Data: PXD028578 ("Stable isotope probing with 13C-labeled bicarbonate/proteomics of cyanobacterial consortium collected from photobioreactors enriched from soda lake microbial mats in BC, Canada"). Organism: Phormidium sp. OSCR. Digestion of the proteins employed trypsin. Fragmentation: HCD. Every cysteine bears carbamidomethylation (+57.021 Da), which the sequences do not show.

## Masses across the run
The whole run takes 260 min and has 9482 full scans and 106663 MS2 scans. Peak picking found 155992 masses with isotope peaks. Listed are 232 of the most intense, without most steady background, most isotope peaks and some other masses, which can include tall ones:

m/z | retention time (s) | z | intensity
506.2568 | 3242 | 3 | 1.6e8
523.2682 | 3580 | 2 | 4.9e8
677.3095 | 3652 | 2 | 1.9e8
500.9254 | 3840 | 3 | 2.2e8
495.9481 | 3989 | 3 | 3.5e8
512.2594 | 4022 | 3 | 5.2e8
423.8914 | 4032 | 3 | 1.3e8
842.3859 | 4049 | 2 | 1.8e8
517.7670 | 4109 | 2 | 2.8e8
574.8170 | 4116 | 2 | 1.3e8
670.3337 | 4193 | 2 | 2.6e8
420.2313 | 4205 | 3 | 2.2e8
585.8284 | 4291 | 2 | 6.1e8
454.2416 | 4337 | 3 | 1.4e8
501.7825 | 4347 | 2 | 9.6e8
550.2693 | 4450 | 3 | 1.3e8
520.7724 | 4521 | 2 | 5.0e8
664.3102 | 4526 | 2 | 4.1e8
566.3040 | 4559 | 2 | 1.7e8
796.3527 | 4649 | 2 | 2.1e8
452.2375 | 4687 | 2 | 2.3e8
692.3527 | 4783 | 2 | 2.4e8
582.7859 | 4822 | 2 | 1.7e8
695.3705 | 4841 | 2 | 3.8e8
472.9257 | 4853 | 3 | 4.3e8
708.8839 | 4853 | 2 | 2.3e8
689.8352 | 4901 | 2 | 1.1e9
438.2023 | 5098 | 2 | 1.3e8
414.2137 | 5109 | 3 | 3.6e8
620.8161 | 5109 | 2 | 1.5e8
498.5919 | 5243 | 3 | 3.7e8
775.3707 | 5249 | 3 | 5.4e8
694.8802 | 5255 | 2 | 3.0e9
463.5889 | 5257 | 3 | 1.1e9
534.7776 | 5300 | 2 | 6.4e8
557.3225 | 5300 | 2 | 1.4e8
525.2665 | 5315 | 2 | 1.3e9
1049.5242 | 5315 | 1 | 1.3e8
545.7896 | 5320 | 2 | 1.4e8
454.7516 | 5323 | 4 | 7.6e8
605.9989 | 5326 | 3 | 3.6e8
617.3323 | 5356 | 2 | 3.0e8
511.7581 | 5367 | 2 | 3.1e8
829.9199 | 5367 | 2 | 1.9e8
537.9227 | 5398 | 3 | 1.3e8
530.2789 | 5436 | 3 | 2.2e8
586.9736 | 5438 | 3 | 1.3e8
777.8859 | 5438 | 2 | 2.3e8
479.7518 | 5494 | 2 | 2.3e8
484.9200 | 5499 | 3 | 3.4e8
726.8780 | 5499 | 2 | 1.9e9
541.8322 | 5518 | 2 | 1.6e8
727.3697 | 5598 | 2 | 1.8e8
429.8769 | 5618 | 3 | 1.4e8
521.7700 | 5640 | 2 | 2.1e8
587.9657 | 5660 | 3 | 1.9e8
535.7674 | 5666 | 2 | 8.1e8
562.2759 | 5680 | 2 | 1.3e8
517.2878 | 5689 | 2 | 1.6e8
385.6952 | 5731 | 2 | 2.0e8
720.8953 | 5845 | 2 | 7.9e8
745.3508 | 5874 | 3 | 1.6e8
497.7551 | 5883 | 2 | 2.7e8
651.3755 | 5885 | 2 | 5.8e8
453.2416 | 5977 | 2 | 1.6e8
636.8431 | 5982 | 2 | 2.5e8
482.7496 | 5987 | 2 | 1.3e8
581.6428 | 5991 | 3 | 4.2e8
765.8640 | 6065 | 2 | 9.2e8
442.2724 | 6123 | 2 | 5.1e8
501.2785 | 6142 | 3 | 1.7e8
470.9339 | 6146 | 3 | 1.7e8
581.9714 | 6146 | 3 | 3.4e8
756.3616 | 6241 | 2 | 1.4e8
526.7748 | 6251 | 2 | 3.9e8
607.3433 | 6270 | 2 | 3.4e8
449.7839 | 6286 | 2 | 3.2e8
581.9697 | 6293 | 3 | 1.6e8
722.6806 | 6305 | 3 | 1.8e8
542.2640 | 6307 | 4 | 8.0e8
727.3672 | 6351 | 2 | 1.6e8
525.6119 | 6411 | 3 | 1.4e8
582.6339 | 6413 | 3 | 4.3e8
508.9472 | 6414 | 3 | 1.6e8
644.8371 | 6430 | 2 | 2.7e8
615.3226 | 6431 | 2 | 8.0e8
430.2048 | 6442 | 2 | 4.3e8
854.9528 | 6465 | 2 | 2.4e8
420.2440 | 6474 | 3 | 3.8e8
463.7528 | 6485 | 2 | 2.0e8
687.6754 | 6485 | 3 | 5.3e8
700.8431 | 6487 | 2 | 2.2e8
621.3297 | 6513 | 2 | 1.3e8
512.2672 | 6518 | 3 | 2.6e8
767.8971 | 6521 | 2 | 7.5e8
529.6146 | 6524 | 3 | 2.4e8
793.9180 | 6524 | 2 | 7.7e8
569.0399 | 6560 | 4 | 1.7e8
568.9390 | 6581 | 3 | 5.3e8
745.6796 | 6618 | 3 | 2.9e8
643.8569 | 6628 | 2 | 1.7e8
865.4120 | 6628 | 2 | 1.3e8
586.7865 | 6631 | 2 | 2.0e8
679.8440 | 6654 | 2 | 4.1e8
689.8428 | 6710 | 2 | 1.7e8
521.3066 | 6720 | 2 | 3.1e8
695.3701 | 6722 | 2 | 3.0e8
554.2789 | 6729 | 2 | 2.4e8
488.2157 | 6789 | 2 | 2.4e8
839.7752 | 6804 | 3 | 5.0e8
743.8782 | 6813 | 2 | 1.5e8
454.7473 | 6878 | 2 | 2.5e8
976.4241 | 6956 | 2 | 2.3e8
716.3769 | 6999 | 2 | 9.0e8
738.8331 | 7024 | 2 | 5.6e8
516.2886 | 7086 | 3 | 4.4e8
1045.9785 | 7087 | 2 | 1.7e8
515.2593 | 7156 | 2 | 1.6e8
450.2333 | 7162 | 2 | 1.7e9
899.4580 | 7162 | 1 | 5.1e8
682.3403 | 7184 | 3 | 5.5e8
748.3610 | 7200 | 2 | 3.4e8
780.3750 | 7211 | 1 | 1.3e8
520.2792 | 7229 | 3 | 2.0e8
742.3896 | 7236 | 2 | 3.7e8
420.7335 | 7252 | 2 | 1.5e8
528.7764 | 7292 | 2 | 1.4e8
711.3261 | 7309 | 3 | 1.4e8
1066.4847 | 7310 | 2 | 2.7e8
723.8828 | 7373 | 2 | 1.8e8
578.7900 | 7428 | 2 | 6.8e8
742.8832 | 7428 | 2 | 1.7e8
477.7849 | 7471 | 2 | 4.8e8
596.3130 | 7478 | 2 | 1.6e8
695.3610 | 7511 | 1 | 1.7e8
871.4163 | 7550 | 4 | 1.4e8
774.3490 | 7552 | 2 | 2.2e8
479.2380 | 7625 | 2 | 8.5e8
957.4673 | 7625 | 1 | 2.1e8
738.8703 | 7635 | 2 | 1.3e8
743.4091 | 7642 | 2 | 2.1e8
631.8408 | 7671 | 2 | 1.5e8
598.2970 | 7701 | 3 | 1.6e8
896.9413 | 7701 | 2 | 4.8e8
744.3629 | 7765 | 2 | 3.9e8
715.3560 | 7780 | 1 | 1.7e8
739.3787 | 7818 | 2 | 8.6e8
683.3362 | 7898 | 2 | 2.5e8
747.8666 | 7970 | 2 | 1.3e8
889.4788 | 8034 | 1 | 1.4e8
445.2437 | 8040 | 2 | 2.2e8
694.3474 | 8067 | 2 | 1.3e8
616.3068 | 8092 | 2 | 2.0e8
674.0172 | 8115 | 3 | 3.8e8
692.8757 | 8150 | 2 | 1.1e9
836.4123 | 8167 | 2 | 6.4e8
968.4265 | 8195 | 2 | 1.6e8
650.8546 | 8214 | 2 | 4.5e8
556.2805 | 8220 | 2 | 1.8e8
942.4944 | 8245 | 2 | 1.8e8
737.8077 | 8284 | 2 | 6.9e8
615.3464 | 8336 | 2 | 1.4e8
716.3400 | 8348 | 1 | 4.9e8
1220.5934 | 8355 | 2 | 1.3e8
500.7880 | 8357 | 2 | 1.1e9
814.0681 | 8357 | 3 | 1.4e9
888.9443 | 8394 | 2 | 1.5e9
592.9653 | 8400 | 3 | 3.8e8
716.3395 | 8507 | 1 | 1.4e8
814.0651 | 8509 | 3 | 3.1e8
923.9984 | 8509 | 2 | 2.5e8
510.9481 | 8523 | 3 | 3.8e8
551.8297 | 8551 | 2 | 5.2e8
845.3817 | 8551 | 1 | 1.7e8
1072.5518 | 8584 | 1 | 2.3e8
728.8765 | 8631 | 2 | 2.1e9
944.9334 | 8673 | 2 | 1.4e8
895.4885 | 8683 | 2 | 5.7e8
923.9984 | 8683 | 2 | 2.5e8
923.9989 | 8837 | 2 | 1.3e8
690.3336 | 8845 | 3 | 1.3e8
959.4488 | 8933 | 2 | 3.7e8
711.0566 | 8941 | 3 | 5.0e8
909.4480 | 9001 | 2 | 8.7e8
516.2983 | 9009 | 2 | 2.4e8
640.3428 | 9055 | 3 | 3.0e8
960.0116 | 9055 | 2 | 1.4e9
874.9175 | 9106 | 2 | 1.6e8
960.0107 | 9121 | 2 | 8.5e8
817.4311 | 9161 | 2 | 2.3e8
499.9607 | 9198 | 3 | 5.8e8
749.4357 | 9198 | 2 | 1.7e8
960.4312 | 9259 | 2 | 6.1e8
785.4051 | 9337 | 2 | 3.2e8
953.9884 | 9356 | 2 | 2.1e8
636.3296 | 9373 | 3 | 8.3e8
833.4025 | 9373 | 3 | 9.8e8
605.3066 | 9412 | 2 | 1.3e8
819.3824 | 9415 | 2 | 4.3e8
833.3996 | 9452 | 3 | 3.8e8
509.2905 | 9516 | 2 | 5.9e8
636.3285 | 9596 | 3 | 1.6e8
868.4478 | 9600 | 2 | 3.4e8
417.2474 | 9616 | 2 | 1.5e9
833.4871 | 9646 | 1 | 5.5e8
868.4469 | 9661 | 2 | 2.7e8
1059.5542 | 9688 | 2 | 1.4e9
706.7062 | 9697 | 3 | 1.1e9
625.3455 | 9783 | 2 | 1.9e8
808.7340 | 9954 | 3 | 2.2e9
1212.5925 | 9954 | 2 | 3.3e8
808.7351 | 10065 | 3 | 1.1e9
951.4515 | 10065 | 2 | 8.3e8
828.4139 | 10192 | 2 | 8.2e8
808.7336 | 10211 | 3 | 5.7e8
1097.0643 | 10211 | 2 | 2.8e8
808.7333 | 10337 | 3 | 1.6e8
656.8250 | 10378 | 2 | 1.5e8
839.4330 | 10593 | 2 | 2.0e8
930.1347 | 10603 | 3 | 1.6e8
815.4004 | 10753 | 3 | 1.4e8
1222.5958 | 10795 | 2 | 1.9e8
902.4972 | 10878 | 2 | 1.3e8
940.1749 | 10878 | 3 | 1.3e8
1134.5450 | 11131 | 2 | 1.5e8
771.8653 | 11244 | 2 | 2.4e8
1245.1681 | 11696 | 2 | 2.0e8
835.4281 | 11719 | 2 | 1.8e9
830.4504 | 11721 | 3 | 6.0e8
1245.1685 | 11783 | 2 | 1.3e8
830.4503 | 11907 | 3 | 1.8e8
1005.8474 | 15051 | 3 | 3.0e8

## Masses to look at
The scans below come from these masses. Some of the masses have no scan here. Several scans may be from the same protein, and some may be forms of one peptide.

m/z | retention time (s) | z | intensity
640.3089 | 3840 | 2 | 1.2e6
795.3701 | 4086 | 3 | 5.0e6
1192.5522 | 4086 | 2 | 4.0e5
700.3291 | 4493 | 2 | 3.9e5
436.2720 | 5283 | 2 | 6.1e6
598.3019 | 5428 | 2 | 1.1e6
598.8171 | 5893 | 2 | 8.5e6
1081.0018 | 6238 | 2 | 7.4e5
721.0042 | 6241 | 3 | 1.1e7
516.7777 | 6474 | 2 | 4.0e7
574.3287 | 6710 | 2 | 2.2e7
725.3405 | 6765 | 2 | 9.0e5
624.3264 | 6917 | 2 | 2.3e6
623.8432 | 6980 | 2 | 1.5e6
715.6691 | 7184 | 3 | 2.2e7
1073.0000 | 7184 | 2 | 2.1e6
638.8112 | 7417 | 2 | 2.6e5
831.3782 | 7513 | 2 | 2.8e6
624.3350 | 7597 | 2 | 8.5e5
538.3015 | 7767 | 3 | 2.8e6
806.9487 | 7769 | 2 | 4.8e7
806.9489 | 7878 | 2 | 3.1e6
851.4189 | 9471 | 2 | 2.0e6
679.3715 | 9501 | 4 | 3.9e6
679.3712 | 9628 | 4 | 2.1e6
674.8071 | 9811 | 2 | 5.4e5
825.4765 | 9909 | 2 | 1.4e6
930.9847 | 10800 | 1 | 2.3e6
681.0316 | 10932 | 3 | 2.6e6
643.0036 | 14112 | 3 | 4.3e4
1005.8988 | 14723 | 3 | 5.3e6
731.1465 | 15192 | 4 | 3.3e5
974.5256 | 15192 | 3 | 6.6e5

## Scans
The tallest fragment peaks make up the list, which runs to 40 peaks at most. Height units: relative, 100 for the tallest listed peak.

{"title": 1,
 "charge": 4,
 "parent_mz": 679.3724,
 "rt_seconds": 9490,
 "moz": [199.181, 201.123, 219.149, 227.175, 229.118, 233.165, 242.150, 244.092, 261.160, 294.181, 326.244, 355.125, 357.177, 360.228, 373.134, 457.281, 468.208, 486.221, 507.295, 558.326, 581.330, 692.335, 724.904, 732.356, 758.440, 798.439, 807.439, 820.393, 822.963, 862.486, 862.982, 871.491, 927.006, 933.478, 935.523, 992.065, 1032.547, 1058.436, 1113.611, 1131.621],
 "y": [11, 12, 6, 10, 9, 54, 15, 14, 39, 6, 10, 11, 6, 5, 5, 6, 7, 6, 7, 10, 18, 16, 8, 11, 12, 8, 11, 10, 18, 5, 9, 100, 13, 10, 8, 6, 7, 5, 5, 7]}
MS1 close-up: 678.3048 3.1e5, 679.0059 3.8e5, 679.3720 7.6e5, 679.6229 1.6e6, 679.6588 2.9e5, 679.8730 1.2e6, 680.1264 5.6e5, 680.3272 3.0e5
What it could be: {"LFVEDGALQPPFQRPIVGKDNVFK": 0.90}
Peak labels: 201.123 is VE-CO internal; 229.118 is VE internal; 233.165 is a2; 242.150 is LQ internal; 244.092 is DGA internal; 261.160 is b2; 294.181 is y2; 357.177 is DGAL internal; 360.228 is b3; 373.134 is EDGA internal; 507.295 is y4; 581.330 is y15+++; 732.356 is b7; 807.439 is y7; 822.963 is y14++; 862.486 is y15-H2O++; 862.982 is y15-NH3++; 871.491 is y15++; 927.006 is y16-NH3++; 935.523 is y16++; 992.065 is y17++; 1113.611 is y20++

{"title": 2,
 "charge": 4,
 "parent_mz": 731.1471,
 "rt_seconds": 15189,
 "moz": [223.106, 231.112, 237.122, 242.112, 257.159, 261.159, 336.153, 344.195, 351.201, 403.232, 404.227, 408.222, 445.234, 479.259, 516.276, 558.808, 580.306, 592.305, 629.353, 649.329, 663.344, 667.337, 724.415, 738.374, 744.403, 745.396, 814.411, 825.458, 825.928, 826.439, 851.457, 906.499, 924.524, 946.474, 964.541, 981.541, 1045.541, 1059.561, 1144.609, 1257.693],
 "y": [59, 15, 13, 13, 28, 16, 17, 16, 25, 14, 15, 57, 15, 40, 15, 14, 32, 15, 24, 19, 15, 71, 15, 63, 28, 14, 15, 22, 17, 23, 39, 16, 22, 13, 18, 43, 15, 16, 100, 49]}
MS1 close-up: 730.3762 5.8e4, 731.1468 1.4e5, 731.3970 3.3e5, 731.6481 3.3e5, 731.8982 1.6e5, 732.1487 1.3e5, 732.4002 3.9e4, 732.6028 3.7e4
What it could be: {"VVGLAHFTVGYIFTYAAFLIASTAGKFG": 0.99}
Peak labels: 223.106 is y2; 257.159 is AGK internal; 261.159 is IF internal; 336.153 is TYA internal; 351.201 is y3; 403.232 is AAFL internal; 404.227 is b8-H2O++; 408.222 is y4; 479.259 is y5; 580.306 is y6; 629.353 is b12++; 649.329 is y7-H2O; 667.337 is y7; 724.415 is b7; 738.374 is y8; 744.403 is b14-H2O++; 825.458 is b8; 825.928 is b15-H2O++; 851.457 is y9; 924.524 is b9; 964.541 is y10; 981.541 is b10; 1144.609 is b11; 1257.693 is b12

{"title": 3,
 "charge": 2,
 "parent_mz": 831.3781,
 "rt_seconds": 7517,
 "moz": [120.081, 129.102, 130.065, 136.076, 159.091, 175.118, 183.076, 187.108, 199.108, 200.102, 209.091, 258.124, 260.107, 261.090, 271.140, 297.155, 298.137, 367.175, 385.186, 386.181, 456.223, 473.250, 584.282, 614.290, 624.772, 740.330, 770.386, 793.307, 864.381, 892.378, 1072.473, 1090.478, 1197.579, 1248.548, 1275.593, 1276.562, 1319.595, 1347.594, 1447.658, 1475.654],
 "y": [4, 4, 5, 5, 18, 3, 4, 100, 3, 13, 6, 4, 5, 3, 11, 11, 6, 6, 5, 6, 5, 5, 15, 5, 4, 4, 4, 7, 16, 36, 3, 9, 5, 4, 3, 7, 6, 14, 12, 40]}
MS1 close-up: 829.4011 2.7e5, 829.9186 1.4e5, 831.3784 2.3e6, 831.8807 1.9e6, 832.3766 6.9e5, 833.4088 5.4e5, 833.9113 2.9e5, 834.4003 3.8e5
What it could be: {"YDDRDQVPTWAQPA": 0.90}
Peak labels: 136.076 is immonium Y; 159.091 is immonium W; 187.108 is y2; 199.108 is PT internal; 200.102 is AQ internal; 258.124 is WA internal; 261.090 is b2-H2O; 297.155 is y3-H2O; 298.137 is y3-NH3; 367.175 is PTW-H2O internal; 385.186 is PTW internal; 386.181 is WAQ internal; 456.223 is PTWA internal; 584.282 is PTWAQ internal; 770.386 is y7; 793.307 is b6; 864.381 is a7; 892.378 is b7; 1072.473 is b9-H2O; 1090.478 is b9; 1276.562 is b10; 1319.595 is a11; 1347.594 is b11; 1447.658 is a12; 1475.654 is b12

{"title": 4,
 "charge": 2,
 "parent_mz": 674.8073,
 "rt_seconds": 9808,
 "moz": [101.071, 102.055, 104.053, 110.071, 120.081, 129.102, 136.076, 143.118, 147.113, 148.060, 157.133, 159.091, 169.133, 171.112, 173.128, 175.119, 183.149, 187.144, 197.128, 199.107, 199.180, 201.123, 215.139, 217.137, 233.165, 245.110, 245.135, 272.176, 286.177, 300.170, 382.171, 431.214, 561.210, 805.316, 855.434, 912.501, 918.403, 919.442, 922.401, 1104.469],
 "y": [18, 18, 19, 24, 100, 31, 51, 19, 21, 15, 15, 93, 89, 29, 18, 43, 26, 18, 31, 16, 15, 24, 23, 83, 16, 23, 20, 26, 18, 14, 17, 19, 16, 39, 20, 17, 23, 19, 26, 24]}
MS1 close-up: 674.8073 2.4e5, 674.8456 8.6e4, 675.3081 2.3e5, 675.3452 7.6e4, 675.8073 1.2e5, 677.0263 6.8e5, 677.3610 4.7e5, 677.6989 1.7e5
What it could be: {"IMWLMYEHPE": 0.99}
Peak labels: 102.055 is immonium E; 104.053 is immonium M; 110.071 is immonium H; 136.076 is immonium Y; 148.060 is y1; 159.091 is immonium W; 217.137 is a2; 245.110 is y2; 245.135 is b2; 382.171 is y3; 431.214 is b3; 561.210 is MYEH internal; 805.316 is y6; 918.403 is y7; 1104.469 is y8

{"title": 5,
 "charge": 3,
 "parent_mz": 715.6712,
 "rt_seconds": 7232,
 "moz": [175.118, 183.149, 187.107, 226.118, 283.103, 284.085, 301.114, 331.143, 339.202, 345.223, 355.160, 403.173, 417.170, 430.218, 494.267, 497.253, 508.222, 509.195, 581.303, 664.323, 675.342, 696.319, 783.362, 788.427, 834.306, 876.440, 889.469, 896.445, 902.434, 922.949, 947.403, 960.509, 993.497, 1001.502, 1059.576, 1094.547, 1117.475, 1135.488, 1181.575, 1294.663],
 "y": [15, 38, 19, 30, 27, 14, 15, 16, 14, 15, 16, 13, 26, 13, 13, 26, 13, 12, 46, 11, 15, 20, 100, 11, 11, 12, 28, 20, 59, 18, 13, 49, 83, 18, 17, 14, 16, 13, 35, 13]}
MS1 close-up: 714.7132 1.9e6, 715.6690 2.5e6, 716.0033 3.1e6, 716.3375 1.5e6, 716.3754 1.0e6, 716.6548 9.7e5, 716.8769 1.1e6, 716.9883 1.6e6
What it could be: {"QGDPQMGHLSTPISDSAFTR": 0.99}
Peak labels: 175.118 is y1; 226.118 is PQ internal; 283.103 is b3-H2O; 284.085 is b3-NH3; 301.114 is b3; 417.170 is b8-H2O++; 494.267 is y4; 497.253 is y9++; 509.195 is b5-NH3; 581.303 is y5; 664.323 is PQMGHL internal; 783.362 is y7; 896.445 is y8; 922.949 is y17++; 947.403 is b9-NH3; 993.497 is y9; 1094.547 is y10; 1135.488 is b11-NH3; 1181.575 is y11; 1294.663 is y12

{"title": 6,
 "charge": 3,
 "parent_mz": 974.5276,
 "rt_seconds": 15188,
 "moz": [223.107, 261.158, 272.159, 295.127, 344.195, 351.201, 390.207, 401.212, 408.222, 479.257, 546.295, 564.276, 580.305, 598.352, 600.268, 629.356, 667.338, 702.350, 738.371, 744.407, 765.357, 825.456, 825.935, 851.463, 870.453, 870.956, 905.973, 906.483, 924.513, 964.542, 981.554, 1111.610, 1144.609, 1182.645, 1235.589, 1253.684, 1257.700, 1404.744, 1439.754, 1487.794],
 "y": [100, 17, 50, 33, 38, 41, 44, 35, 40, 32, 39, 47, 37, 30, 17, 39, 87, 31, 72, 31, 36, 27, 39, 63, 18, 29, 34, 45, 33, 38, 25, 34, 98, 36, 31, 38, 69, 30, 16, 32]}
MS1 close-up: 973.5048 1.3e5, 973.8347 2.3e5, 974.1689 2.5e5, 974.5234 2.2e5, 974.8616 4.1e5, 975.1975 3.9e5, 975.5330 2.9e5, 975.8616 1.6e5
The same neutral mass as scan 2, in a different charge state and at about the same time. The peaks in common include that scan's y3, y4, y5, y6, y7, y8, y9 and y10.
What it could be: {"VVGLAHFTVGYIFTYAAFLIASTAGKFG": 0.99}
Peak labels: 223.107 is y2; 261.158 is IF internal; 272.159 is IAS internal; 351.201 is y3; 408.222 is y4; 479.257 is y5; 580.305 is y6; 629.356 is b12++; 667.338 is y7; 738.371 is y8; 744.407 is b14-H2O++; 825.456 is b8; 825.935 is b15-H2O++; 851.463 is y9; 870.453 is b16++; 870.956 is b16++ iso1; 905.973 is b17++; 964.542 is y10; 981.554 is b10; 1111.610 is y11; 1144.609 is b11; 1182.645 is y12; 1253.684 is y13; 1257.700 is b12; 1487.794 is b14-H2O

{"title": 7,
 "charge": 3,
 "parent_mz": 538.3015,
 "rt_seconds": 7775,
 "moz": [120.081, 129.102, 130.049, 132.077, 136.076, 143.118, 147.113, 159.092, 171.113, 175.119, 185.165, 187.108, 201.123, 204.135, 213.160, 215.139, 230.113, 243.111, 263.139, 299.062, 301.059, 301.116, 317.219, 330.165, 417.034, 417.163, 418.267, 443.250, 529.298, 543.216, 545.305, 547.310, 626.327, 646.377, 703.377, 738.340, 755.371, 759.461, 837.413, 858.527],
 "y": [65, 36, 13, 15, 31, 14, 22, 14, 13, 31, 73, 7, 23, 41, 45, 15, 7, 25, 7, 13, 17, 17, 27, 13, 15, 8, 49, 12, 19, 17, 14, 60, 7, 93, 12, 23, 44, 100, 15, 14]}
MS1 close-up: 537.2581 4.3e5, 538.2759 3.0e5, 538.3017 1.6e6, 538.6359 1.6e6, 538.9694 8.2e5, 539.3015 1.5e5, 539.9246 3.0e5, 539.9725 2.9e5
What it could be: {"IVNQGNEVLVETLGK": 0.99}
Peak labels: 129.102 is y1-H2O; 143.118 is LG-CO internal; 147.113 is y1; 171.113 is LG internal; 185.165 is a2; 187.108 is y2-NH3; 201.123 is y4-NH3++; 204.135 is y2; 213.160 is b2; 215.139 is TL internal; 243.111 is NQ internal; 301.116 is GNE internal; 317.219 is y3; 330.165 is VET internal; 418.267 is y4; 443.250 is LVET internal; 529.298 is y5-H2O; 547.310 is y5; 626.327 is b6; 646.377 is y6; 738.340 is b7-NH3; 755.371 is b7; 759.461 is y7; 837.413 is b8-NH3; 858.527 is y8

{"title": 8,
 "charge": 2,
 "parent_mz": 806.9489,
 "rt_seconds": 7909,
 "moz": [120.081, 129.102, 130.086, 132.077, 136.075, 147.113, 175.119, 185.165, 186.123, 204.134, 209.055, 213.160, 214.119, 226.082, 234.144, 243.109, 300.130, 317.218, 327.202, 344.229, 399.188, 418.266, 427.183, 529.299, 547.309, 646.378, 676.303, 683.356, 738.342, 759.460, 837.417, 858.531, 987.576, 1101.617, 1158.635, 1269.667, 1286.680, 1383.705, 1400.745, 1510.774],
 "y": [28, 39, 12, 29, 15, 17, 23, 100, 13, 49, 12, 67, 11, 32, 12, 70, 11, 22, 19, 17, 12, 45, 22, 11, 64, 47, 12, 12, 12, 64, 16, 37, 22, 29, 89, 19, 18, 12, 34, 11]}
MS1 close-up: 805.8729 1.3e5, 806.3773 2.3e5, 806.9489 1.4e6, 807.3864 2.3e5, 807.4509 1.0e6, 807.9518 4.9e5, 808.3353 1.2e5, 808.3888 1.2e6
The same neutral mass as scan 7, in a different charge state, but 2 min later. Recurring here: that scan's y1, y2, y3, y4, y5, y6, y7 and y8.
What it could be: {"IVNQGNEVLVETLGK": 0.99}
Peak labels: 129.102 is y1-H2O; 130.086 is y1-NH3; 147.113 is y1; 185.165 is a2; 186.123 is y2-H2O; 204.134 is y2; 213.160 is b2; 214.119 is VN internal; 243.109 is NQ internal; 300.130 is NQG internal; 317.218 is y3; 327.202 is b3; 418.266 is y4; 529.299 is y5-H2O; 547.309 is y5; 646.378 is y6; 738.342 is b7-NH3; 759.460 is y7; 837.417 is b8-NH3; 858.531 is y8; 987.576 is y9; 1101.617 is y10; 1158.635 is y11; 1269.667 is y12-NH3; 1383.705 is y13-NH3; 1400.745 is y13

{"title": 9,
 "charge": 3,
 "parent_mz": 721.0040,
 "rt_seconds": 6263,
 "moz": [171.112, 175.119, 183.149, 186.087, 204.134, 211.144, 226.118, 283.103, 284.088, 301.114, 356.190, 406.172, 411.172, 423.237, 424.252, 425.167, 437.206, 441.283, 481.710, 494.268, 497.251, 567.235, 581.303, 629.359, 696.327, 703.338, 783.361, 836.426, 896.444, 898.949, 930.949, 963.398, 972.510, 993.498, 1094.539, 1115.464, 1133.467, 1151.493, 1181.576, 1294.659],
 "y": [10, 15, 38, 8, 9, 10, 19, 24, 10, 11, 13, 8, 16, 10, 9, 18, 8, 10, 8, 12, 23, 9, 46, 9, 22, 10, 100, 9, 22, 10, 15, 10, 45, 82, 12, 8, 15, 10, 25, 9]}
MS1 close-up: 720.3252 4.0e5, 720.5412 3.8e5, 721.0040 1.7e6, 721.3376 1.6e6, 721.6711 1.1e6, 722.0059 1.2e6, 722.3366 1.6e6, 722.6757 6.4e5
Against scan 5, the neutral mass is about 16.00 Da heavier. The peaks in common include that scan's y5, y7, y8, y9, y9++, y10, y11 and y12. Shifted by that mass, divided by the ion's charge: that scan's y17++ to 930.949.
What it could be: {"QGDPQM[+15.9949]GHLSTPISDSAFTR": 0.95}
Peak labels: 175.119 is y1; 183.149 is PI-CO internal; 186.087 is b2; 211.144 is PI internal; 226.118 is PQ internal; 283.103 is b3-H2O; 284.088 is b3-NH3; 301.114 is b3; 423.237 is y3; 425.167 is b8-H2O++; 481.710 is b9-H2O++; 494.268 is y4; 497.251 is y9++; 567.235 is PQM[+15.9949]GH internal; 581.303 is y5; 696.327 is y6; 783.361 is y7; 896.444 is y8; 898.949 is y17-CH4SO++; 930.949 is y17++; 963.398 is b9-NH3; 993.498 is y9; 1094.539 is y10; 1151.493 is b11-NH3; 1181.576 is y11; 1294.659 is y12

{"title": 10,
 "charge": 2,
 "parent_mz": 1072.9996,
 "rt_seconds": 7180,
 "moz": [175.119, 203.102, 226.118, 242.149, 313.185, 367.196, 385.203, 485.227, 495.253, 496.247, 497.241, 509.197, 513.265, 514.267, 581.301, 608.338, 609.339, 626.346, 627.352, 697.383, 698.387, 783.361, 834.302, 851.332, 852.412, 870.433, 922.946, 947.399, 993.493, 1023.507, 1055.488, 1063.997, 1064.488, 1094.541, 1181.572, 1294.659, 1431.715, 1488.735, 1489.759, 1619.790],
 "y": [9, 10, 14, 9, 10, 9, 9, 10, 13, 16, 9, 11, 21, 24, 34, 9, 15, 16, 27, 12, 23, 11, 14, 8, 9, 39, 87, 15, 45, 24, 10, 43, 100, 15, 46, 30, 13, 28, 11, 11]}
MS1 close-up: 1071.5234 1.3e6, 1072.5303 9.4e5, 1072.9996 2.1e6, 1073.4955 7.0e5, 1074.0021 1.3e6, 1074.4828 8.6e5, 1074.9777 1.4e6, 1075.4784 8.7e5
The same neutral mass as scan 5, in a different charge state. The peaks in common include scan 5's y1, y5, y7, y9, y10, y11, y12 and y17++.
What it could be: {"QGDPQMGHLSTPISDSAFTR": 0.90}
Peak labels: 175.119 is y1; 226.118 is PQ internal; 509.197 is b5-NH3; 581.301 is y5; 783.361 is y7; 922.946 is y17++; 947.399 is b9-NH3; 993.493 is y9; 1063.997 is prec-H2O++; 1064.488 is prec-NH3++; 1094.541 is y10; 1181.572 is y11; 1294.659 is y12; 1431.715 is y13; 1488.735 is y14; 1619.790 is y15

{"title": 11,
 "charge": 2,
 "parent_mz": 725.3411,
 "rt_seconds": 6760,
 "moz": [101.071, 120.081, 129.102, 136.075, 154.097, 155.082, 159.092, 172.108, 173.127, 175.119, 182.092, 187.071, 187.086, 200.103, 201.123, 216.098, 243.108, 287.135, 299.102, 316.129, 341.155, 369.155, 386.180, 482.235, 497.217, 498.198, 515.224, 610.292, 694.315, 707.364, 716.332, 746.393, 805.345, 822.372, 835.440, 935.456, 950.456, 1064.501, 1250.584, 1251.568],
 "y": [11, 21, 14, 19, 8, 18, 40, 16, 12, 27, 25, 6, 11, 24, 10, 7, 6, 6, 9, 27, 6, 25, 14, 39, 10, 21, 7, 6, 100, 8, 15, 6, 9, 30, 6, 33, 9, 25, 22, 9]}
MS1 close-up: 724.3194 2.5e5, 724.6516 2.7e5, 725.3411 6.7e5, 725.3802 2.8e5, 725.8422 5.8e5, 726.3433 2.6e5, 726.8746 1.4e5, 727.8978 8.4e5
What it could be: {"QAWELQPDGSYR": 0.99}
Peak labels: 101.071 is a1; 136.075 is immonium Y; 159.092 is immonium W; 172.108 is a2; 175.119 is y1; 182.092 is b2-H2O; 200.103 is b2; 316.129 is WE internal; 369.155 is b3-NH3; 386.180 is b3; 482.235 is y4; 497.217 is b4-H2O; 498.198 is b4-NH3; 515.224 is b4; 610.292 is b5-H2O; 694.315 is y6; 716.332 is prec-H2O++; 805.345 is y7-NH3; 822.372 is y7; 935.456 is y8; 1064.501 is y9; 1250.584 is y10

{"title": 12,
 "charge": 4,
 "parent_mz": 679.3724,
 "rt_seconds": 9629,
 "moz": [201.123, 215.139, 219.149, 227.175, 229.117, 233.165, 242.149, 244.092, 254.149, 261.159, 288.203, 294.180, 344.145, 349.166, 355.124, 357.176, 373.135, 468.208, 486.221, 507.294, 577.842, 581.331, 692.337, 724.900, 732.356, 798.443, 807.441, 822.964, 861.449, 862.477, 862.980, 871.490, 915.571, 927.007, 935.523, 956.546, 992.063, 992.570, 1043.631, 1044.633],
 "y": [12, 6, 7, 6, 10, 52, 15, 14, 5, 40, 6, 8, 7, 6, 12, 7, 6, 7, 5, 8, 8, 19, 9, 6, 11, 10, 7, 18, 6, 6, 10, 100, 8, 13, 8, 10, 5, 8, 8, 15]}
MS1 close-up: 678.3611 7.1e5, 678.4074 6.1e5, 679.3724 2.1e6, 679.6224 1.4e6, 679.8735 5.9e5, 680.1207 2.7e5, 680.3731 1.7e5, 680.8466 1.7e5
Same precursor as scan 1, but 2 min later. The peaks in common include scan 1's y2, y4, y7, y14++, y15++, y15+++, y16++ and y17++.
What it could be: {"LFVEDGALQPPFQRPIVGKDNVFK": 0.90}
Peak labels: 201.123 is VE-CO internal; 229.117 is VE internal; 233.165 is a2; 242.149 is LQ internal; 244.092 is DGA internal; 254.149 is y4++; 261.159 is b2; 294.180 is y2; 344.145 is VED internal; 357.176 is DGAL internal; 373.135 is EDGA internal; 507.294 is y4; 581.331 is y15+++; 732.356 is b7; 807.441 is y7; 822.964 is y14++; 862.477 is y15-H2O++; 862.980 is y15-NH3++; 871.490 is y15++; 927.007 is y16-NH3++; 935.523 is y16++; 992.063 is y17++; 992.570 is y17++ iso1

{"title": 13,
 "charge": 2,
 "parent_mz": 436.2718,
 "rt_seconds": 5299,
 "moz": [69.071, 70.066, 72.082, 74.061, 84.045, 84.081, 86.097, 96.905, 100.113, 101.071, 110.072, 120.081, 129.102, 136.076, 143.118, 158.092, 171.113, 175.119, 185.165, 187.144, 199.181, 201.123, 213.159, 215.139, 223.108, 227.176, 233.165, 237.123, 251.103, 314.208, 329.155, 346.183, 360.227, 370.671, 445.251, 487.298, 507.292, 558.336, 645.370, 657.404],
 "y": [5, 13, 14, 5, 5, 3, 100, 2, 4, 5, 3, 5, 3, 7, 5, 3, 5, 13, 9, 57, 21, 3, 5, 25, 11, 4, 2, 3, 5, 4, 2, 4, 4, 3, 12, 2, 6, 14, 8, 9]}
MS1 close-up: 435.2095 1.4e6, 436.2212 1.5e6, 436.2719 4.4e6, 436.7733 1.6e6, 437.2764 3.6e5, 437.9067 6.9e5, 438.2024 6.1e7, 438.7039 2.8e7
What it could be: {"LLSALQAR": 0.90}
Peak labels: 84.045 is immonium Q-NH3; 86.097 is immonium L/I; 101.071 is immonium Q; 158.092 is y1-NH3; 175.119 is y1; 199.181 is a2; 201.123 is LS internal; 227.176 is b2; 314.208 is b3; 487.298 is y4; 558.336 is y5; 645.370 is y6

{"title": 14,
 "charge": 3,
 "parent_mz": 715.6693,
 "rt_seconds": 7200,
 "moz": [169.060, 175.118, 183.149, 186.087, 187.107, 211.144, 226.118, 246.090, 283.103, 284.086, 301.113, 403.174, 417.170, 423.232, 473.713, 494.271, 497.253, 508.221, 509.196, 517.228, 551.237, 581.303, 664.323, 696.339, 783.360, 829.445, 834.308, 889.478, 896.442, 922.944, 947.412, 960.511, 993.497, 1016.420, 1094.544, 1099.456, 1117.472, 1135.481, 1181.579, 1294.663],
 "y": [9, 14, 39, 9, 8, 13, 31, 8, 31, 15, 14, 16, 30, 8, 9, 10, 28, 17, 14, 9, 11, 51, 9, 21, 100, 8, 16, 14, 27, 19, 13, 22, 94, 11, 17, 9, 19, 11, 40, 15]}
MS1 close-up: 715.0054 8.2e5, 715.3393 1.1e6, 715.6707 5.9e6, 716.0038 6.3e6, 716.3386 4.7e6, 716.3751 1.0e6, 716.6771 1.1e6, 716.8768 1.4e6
Same neutral mass as scan 10, in a different charge state and at about the same time. Shared peaks include that scan's y1, y5, y7, y9, y10, y11, y12 and y17++.
What it could be: {"QGDPQMGHLSTPISDSAFTR": 0.99}
Peak labels: 169.060 is b2-NH3; 175.118 is y1; 183.149 is PI-CO internal; 186.087 is b2; 211.144 is PI internal; 226.118 is PQ internal; 283.103 is b3-H2O; 284.086 is b3-NH3; 301.113 is b3; 417.170 is b8-H2O++; 423.232 is y3; 473.713 is b9-H2O++; 494.271 is y4; 497.253 is y9++; 509.196 is b5-NH3; 517.228 is b10-H2O++; 551.237 is PQMGH internal; 581.303 is y5; 664.323 is PQMGHL internal; 783.360 is y7; 834.308 is b8-NH3; 896.442 is y8; 922.944 is y17++; 993.497 is y9; 1094.544 is y10; 1135.481 is b11-NH3; 1181.579 is y11; 1294.663 is y12

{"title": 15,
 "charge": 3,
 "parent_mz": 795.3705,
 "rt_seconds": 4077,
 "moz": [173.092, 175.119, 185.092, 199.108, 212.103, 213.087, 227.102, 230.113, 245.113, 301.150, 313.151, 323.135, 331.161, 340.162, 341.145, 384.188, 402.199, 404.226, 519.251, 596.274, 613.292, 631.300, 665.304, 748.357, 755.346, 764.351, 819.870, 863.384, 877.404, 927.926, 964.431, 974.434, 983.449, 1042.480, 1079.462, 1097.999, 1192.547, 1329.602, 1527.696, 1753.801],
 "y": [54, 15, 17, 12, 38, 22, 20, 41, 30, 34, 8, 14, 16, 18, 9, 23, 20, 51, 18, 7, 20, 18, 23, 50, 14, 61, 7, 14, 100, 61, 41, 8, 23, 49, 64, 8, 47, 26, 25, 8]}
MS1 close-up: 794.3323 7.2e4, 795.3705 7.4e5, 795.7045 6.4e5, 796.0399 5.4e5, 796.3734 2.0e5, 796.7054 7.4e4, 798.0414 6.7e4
What it could be: {"TAQTQTPEPTHLDTDTQDTQR": 0.99}
Peak labels: 173.092 is b2; 175.119 is y1; 199.108 is TP internal; 212.103 is QT-H2O internal; 227.102 is PE internal; 230.113 is QT internal; 301.150 is b3; 313.151 is TQT-H2O internal; 331.161 is TQT internal; 384.188 is b4-H2O; 402.199 is b4; 404.226 is y3; 519.251 is y4; 613.292 is b6-H2O; 631.300 is b6; 665.304 is y11++; 748.357 is y6; 755.346 is y13-H2O++; 764.351 is y13++; 819.870 is y14-H2O++; 863.384 is y7; 877.404 is y15++; 927.926 is y16++; 964.431 is y8; 983.449 is y17-NH3++; 1042.480 is y18++; 1079.462 is y9; 1097.999 is y19-NH3++; 1192.547 is b11; 1329.602 is y11; 1527.696 is y13; 1753.801 is y15

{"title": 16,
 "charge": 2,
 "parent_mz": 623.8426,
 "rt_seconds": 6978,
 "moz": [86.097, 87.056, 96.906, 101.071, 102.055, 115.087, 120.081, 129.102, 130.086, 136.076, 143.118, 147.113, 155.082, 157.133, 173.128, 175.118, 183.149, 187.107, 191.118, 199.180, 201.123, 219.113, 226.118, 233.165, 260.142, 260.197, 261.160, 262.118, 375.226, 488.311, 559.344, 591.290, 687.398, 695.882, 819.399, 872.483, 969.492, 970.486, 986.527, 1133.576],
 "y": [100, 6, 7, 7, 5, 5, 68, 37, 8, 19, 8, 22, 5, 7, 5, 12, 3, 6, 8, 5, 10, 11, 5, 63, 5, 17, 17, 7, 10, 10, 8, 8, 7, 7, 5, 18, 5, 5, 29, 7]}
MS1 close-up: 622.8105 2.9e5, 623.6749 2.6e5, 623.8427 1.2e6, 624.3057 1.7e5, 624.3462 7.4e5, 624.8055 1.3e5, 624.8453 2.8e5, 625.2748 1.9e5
What it could be: {"IFNGQQALDLK": 0.99}
Peak labels: 86.097 is immonium L/I; 87.056 is immonium N; 101.071 is immonium Q; 120.081 is immonium F; 129.102 is y1-H2O; 130.086 is y1-NH3; 147.113 is y1; 233.165 is a2; 260.197 is y2; 261.160 is b2; 262.118 is FN internal; 375.226 is y3; 488.311 is y4; 559.344 is y5; 687.398 is y6; 872.483 is y8; 986.527 is y9

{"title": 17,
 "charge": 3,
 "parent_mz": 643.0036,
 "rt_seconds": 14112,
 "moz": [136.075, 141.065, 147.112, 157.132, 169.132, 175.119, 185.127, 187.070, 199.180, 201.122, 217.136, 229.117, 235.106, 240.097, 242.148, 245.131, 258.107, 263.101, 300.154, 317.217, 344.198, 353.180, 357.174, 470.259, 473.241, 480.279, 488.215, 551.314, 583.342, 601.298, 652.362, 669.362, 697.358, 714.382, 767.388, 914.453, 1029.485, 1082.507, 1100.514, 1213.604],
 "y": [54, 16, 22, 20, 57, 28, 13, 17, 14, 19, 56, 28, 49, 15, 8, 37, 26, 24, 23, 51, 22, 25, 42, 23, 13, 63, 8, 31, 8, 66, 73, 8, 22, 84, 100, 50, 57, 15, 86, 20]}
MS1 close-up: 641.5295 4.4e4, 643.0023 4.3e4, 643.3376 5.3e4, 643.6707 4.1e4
What it could be: {"LMVEQILADFDVAYGLK via the M+2 peak": 0.90}
Peak labels: 136.075 is immonium Y; 147.112 is y1; 217.136 is a2; 245.131 is b2; 300.154 is LAD internal; 317.217 is y3; 344.198 is b3; 357.174 is VEQ internal; 470.259 is VEQI internal; 473.241 is b4; 480.279 is y4; 488.215 is MVEQ internal; 551.314 is y5; 601.298 is b5; 697.358 is b6-NH3; 714.382 is b6

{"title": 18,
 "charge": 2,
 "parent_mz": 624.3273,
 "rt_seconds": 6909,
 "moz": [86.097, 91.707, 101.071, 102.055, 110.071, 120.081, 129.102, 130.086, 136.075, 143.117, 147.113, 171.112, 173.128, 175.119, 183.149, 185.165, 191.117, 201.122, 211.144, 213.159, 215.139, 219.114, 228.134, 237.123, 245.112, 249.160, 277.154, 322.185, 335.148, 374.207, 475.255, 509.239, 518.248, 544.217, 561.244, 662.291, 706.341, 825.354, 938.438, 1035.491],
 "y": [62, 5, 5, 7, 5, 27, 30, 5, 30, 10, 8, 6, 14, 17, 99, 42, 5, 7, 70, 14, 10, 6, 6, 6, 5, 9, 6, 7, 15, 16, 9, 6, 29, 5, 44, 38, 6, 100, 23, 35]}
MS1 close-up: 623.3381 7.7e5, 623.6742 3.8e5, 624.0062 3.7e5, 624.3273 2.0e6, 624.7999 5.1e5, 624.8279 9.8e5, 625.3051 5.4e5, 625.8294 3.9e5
What it could be: {"VIPLYTPECR": 0.99}
Peak labels: 86.097 is immonium L/I; 102.055 is immonium E; 136.075 is immonium Y; 175.119 is y1; 183.149 is IP-CO internal; 185.165 is a2; 211.144 is IP internal; 213.159 is b2; 249.160 is LY-CO internal; 277.154 is LY internal; 335.148 is y2; 374.207 is PLY internal; 475.255 is PLYT internal; 509.239 is y8-H2O++; 518.248 is y8++; 544.217 is y4-NH3; 561.244 is y4; 662.291 is y5; 825.354 is y6; 938.438 is y7; 1035.491 is y8

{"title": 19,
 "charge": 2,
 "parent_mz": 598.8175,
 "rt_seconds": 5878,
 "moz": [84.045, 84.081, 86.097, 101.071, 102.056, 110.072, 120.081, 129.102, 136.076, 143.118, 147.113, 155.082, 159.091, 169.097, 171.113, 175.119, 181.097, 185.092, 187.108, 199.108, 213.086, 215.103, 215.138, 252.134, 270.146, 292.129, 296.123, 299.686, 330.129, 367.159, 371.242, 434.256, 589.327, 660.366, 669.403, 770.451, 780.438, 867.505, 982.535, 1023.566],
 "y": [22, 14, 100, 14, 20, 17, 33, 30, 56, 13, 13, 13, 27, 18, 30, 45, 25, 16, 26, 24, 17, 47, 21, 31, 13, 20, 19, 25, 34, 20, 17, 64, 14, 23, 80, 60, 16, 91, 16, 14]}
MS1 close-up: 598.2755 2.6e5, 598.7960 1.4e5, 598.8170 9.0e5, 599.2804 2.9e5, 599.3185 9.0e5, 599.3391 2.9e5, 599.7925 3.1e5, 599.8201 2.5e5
What it could be: {"VN[+0.9840]DPTAPLNVR": 0.98}
Peak labels: 86.097 is immonium L/I; 169.097 is AP internal; 171.113 is PT-CO internal; 175.119 is y1; 181.097 is PT-H2O internal; 185.092 is DP-CO internal; 187.108 is a2; 199.108 is PT internal; 213.086 is DP internal; 215.103 is b2; 252.134 is PTA-H2O internal; 270.146 is PTA internal; 299.686 is y5++; 330.129 is b3; 434.256 is y8++; 669.403 is y6; 770.451 is y7; 867.505 is y8; 982.535 is y9

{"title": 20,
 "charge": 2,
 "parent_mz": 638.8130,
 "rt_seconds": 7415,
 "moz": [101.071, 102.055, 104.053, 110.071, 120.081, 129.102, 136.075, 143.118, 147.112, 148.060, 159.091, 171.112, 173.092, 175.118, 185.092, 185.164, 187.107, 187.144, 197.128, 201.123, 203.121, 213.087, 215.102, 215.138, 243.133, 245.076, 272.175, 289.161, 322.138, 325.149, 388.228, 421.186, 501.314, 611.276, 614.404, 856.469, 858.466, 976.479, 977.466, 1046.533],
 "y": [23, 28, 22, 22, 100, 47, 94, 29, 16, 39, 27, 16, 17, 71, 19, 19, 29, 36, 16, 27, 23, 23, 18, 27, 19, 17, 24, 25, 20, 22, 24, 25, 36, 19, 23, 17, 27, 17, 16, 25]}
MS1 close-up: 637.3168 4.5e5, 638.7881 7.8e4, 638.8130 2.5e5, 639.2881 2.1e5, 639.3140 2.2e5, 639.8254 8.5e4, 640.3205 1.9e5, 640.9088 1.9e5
What it could be: {"ETGMDELLVNR": 0.99}
Peak labels: 102.055 is a1; 104.053 is immonium M; 175.118 is y1; 213.087 is b2-H2O; 289.161 is y2; 388.228 is y3; 501.314 is y4; 614.404 is y5; 858.466 is y7; 1046.533 is y9

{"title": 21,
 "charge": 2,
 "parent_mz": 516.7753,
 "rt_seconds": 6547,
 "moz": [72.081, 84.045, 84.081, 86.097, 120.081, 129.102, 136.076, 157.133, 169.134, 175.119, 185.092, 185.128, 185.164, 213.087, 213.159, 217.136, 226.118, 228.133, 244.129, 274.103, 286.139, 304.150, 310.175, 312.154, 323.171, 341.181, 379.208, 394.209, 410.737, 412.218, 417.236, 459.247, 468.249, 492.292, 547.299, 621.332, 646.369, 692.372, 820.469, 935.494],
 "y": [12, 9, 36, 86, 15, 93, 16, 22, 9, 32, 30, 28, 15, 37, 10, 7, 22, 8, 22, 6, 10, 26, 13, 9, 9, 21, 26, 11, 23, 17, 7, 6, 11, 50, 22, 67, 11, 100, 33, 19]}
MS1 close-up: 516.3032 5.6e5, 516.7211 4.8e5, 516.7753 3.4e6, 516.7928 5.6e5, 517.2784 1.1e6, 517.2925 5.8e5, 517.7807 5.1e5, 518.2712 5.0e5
What it could be: {"PDKAELGFR": 0.99}
Peak labels: 84.045 is immonium E-H2O; 84.081 is immonium K-NH3; 86.097 is immonium L/I; 120.081 is immonium F; 175.119 is y1; 185.092 is a2; 213.087 is b2; 244.129 is DK internal; 323.171 is b3-H2O; 341.181 is b3; 379.208 is y3; 394.209 is b4-H2O; 410.737 is y7++; 412.218 is b4; 459.247 is y8-H2O++; 468.249 is y8++; 492.292 is y4; 621.332 is y5; 692.372 is y6; 820.469 is y7; 935.494 is y8

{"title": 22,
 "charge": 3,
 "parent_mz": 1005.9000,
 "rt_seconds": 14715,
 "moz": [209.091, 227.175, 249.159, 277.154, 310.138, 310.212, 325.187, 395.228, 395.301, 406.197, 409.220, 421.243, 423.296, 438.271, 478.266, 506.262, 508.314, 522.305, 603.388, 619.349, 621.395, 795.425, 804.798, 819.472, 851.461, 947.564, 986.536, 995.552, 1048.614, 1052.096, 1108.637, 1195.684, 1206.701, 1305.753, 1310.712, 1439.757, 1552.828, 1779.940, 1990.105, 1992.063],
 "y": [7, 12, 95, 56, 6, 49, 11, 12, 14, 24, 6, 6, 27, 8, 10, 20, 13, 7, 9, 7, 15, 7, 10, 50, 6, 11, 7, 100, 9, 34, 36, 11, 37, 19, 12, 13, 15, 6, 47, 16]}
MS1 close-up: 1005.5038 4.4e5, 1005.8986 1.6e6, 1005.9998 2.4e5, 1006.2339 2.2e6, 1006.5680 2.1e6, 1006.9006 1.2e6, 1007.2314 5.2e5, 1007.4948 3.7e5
What it could be: {"YIEPTPVLLPINILEDFTKPLSLSFR": 0.99}
Peak labels: 227.175 is LL internal; 249.159 is a2; 277.154 is b2; 310.212 is PVL internal; 325.187 is PIN internal; 395.228 is PTPV internal; 406.197 is b3; 409.220 is y3; 423.296 is PVLL internal; 438.271 is LPIN internal; 508.314 is PTPVL internal; 522.305 is y4; 621.395 is PTPVLL internal; 819.472 is y7; 947.564 is y8; 986.536 is y17-H2O++; 995.552 is y17++; 1048.614 is y9; 1052.096 is y18++; 1108.637 is y19++; 1195.684 is y10; 1206.701 is y21++; 1305.753 is y23++; 1310.712 is y11; 1439.757 is y12; 1552.828 is y13; 1990.105 is y17

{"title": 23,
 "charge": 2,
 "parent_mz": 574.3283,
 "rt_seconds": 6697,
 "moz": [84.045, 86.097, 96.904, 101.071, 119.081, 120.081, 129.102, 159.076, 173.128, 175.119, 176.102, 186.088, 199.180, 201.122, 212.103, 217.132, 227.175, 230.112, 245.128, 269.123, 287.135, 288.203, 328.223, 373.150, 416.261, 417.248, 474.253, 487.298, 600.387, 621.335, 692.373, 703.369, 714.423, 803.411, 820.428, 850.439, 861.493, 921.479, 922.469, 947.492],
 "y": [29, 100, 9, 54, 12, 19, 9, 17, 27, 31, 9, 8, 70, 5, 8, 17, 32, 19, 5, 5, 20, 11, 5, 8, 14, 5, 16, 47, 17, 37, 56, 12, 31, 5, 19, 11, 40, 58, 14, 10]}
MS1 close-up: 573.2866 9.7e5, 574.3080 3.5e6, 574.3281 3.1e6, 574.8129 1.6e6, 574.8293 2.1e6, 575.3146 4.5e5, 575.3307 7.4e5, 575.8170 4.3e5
What it could be: {"ILTQAGFIER": 0.99}
Peak labels: 84.045 is immonium E-H2O; 86.097 is immonium L/I; 101.071 is immonium Q; 120.081 is immonium F; 175.119 is y1; 199.180 is a2; 212.103 is TQ-H2O internal; 227.175 is b2; 230.112 is TQ internal; 287.135 is y2-NH3; 328.223 is b3; 417.248 is y3; 621.335 is y5; 692.373 is y6; 803.411 is y7-NH3; 820.428 is y7; 921.479 is y8

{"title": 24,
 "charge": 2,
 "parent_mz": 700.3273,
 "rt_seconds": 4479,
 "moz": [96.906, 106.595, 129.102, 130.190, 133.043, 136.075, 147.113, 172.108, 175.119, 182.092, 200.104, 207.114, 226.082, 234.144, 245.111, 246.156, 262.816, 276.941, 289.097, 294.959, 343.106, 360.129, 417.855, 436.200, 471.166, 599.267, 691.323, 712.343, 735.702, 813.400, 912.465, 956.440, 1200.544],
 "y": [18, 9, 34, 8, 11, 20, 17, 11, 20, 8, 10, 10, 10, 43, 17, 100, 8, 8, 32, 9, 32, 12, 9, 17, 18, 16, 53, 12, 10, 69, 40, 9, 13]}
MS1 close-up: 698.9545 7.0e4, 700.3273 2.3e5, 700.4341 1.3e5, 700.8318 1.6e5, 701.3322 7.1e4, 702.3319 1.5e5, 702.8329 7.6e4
What it could be: {"QACQVTLYSDSK": 0.99}
Peak labels: 129.102 is y1-H2O; 133.043 is immonium C(cam); 136.075 is immonium Y; 147.113 is y1; 172.108 is a2; 182.092 is b2-H2O; 200.104 is b2; 234.144 is y2; 289.097 is CQ internal; 343.106 is b3-NH3; 360.129 is b3; 436.200 is y4; 471.166 is b4-NH3; 599.267 is y5; 691.323 is prec-H2O++; 712.343 is y6; 813.400 is y7; 912.465 is y8; 1200.544 is y10

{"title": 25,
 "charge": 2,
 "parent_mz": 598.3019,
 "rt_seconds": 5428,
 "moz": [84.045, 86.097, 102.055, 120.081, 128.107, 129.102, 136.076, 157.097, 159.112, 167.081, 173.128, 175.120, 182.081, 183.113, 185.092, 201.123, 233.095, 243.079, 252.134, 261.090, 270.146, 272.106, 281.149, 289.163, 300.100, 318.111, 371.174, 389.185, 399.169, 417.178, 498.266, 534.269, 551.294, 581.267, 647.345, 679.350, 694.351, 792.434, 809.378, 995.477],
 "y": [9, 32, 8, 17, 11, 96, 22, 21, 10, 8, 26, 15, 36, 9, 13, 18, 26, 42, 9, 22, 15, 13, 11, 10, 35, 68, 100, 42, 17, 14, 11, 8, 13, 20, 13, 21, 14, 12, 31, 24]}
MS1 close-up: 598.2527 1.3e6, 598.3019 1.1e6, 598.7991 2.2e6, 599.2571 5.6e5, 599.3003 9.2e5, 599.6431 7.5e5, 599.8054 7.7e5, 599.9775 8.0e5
What it could be: {"VTSVDLYEGGR": 0.99}
Peak labels: 84.045 is immonium E-H2O; 86.097 is immonium L/I; 102.055 is immonium E; 136.076 is immonium Y; 173.128 is a2; 175.120 is y1; 183.113 is b2-H2O; 201.123 is b2; 270.146 is b3-H2O; 289.163 is y3; 581.267 is y5; 694.351 is y6; 809.378 is y7; 995.477 is y9

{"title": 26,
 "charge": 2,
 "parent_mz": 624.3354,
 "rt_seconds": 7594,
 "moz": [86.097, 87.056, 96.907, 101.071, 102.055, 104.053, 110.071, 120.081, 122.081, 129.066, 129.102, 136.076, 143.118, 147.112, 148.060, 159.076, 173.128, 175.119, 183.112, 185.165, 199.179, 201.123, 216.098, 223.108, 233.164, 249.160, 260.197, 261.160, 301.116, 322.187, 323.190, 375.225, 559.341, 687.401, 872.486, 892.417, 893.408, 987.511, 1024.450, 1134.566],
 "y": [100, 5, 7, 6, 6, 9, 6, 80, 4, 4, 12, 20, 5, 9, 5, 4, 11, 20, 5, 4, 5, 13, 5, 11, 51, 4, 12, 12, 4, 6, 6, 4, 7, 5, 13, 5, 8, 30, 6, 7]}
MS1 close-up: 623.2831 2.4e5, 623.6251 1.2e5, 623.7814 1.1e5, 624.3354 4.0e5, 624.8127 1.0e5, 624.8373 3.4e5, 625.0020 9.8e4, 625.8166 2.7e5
Compared with scan 16, this peptide measures about 0.99 Da heavier. Shared peaks include that scan's b2, y1, y2, y3, y5, y6 and y8. Moved by the same mass: that scan's y9 to 987.511.
What it could be: {"IFN[+0.9840]GQQALDLK": 0.99}
Peak labels: 86.097 is immonium L/I; 101.071 is immonium Q; 120.081 is immonium F; 129.102 is y1-H2O; 147.112 is y1; 233.164 is a2; 260.197 is y2; 261.160 is b2; 301.116 is N[+0.9840]GQ internal; 375.225 is y3; 559.341 is y5; 687.401 is y6; 872.486 is y8; 987.511 is y9; 1134.566 is y10

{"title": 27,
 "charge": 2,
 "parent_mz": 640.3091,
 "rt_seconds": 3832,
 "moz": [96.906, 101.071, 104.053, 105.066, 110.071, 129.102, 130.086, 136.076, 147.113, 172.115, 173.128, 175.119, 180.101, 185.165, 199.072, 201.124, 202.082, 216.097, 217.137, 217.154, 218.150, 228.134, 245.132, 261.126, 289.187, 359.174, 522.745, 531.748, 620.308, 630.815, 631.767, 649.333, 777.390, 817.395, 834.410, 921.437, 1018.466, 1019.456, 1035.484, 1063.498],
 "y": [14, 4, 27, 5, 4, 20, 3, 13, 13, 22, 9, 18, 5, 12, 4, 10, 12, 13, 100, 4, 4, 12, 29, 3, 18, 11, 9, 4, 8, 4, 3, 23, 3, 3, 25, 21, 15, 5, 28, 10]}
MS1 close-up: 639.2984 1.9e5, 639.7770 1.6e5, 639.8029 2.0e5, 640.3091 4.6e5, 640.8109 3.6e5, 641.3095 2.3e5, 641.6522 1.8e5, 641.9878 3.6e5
What it could be: {"MLNSGQSCIAAK": 0.99}
Peak labels: 101.071 is immonium Q; 104.053 is immonium M; 129.102 is y1-H2O; 130.086 is y1-NH3; 147.113 is y1; 201.124 is y2-NH3; 202.082 is NS internal; 216.097 is QS internal; 217.137 is a2; 218.150 is y2; 228.134 is LN internal; 245.132 is b2; 289.187 is y3; 359.174 is b3; 649.333 is y6; 777.390 is y7; 817.395 is y8-NH3; 834.410 is y8; 921.437 is y9; 1018.466 is y10-NH3; 1035.484 is y10

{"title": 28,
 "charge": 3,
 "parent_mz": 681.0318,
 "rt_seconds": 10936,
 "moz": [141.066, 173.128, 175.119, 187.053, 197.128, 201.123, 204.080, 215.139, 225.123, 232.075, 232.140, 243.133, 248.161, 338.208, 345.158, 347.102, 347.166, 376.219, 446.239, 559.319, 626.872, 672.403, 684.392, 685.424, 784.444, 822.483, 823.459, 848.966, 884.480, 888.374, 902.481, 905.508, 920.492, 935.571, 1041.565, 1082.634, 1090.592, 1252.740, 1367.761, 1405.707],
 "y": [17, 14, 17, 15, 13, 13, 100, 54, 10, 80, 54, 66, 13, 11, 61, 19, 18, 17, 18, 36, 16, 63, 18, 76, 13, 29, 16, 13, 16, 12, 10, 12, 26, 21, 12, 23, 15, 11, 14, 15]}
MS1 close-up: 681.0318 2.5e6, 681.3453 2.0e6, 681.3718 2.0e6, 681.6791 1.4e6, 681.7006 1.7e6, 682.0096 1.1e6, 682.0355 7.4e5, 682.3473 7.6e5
What it could be: {"CALETVDGLFLHPLVGATK": 0.99}
Peak labels: 173.128 is TV-CO internal; 201.123 is TV internal; 204.080 is a2; 215.139 is LE-CO internal; 225.123 is LE-H2O internal; 232.075 is b2; 243.133 is LE internal; 248.161 is y2; 345.158 is b3; 376.219 is y4; 626.872 is y12++; 684.392 is y13++; 685.424 is y7; 784.444 is y15++; 822.483 is y8; 848.966 is y16++; 905.508 is y17++; 935.571 is y9; 1082.634 is y10; 1252.740 is y12; 1367.761 is y13

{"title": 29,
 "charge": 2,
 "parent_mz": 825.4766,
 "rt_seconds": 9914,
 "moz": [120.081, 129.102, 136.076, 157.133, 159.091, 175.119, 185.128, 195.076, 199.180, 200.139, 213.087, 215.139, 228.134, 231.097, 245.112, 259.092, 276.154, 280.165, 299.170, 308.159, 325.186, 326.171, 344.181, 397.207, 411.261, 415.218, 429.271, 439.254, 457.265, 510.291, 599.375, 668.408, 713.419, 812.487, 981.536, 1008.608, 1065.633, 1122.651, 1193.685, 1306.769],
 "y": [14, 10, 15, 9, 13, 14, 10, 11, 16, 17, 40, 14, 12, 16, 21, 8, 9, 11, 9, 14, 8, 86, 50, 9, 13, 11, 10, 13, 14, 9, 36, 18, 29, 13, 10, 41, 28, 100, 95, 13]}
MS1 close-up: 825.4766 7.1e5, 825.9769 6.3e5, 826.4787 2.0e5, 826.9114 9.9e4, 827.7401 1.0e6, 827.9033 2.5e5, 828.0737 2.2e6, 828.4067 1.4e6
What it could be: {"ETLIAGGPVVNPLIEK": 0.50, "ETLIAGGPVVNPLLEK": 0.50}
Mass alone cannot separate the I and L versions.
Peak labels (top candidate): 129.102 is y1-H2O; 157.133 is IA-CO internal; 185.128 is IA internal; 213.087 is b2-H2O; 215.139 is TL internal; 231.097 is b2; 276.154 is y2; 299.170 is IAGG internal; 325.186 is NPL internal; 326.171 is b3-H2O; 344.181 is b3; 429.271 is a4; 439.254 is b4-H2O; 457.265 is b4; 510.291 is b5-H2O; 599.375 is y5; 713.419 is y6; 812.487 is y7; 1008.608 is y9; 1065.633 is y10; 1122.651 is y11; 1193.685 is y12; 1306.769 is y13

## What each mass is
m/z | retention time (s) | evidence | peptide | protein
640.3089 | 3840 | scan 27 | MLNSGQSCIAAK | -
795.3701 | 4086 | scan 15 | TAQTQTPEPTHLDTDTQDTQR | -
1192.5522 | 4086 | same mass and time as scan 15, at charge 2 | TAQTQTPEPTHLDTDTQDTQR | -
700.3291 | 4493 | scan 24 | QACQVTLYSDSK | -
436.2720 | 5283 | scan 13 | LLSALQAR | -
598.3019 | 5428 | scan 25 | VTSVDLYEGGR | -
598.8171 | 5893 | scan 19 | VN[+0.9840]DPTAPLNVR | -
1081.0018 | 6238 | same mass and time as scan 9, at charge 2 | QGDPQM[+15.9949]GHLSTPISDSAFTR | -
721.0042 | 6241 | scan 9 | QGDPQM[+15.9949]GHLSTPISDSAFTR | -
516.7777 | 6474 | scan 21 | PDKAELGFR | -
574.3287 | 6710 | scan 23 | ILTQAGFIER | -
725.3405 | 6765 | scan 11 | QAWELQPDGSYR | -
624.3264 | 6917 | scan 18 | VIPLYTPECR | -
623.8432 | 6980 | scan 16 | IFNGQQALDLK | -
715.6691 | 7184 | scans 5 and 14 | QGDPQMGHLSTPISDSAFTR | -
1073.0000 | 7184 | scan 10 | QGDPQMGHLSTPISDSAFTR | -
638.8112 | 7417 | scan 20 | ETGMDELLVNR | -
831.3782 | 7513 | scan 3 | YDDRDQVPTWAQPA | -
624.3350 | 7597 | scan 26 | IFN[+0.9840]GQQALDLK | -
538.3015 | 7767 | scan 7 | IVNQGNEVLVETLGK | -
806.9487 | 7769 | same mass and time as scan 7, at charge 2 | IVNQGNEVLVETLGK | -
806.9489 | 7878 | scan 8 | IVNQGNEVLVETLGK | -
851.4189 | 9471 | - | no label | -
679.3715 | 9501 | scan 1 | LFVEDGALQPPFQRPIVGKDNVFK | -
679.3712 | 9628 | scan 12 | LFVEDGALQPPFQRPIVGKDNVFK | -
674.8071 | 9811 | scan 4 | IMWLMYEHPE | -
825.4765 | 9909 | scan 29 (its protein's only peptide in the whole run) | ETLIAGGPVVNPLIEK (I or L uncertain) | dxr (rests on one peptide)
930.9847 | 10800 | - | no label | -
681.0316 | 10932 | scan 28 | CALETVDGLFLHPLVGATK | -
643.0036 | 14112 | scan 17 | LMVEQILADFDVAYGLK via the M+2 peak | -
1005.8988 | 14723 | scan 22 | YIEPTPVLLPINILEDFTKPLSLSFR | -
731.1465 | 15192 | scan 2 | VVGLAHFTVGYIFTYAAFLIASTAGKFG | -
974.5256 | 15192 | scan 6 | VVGLAHFTVGYIFTYAAFLIASTAGKFG | -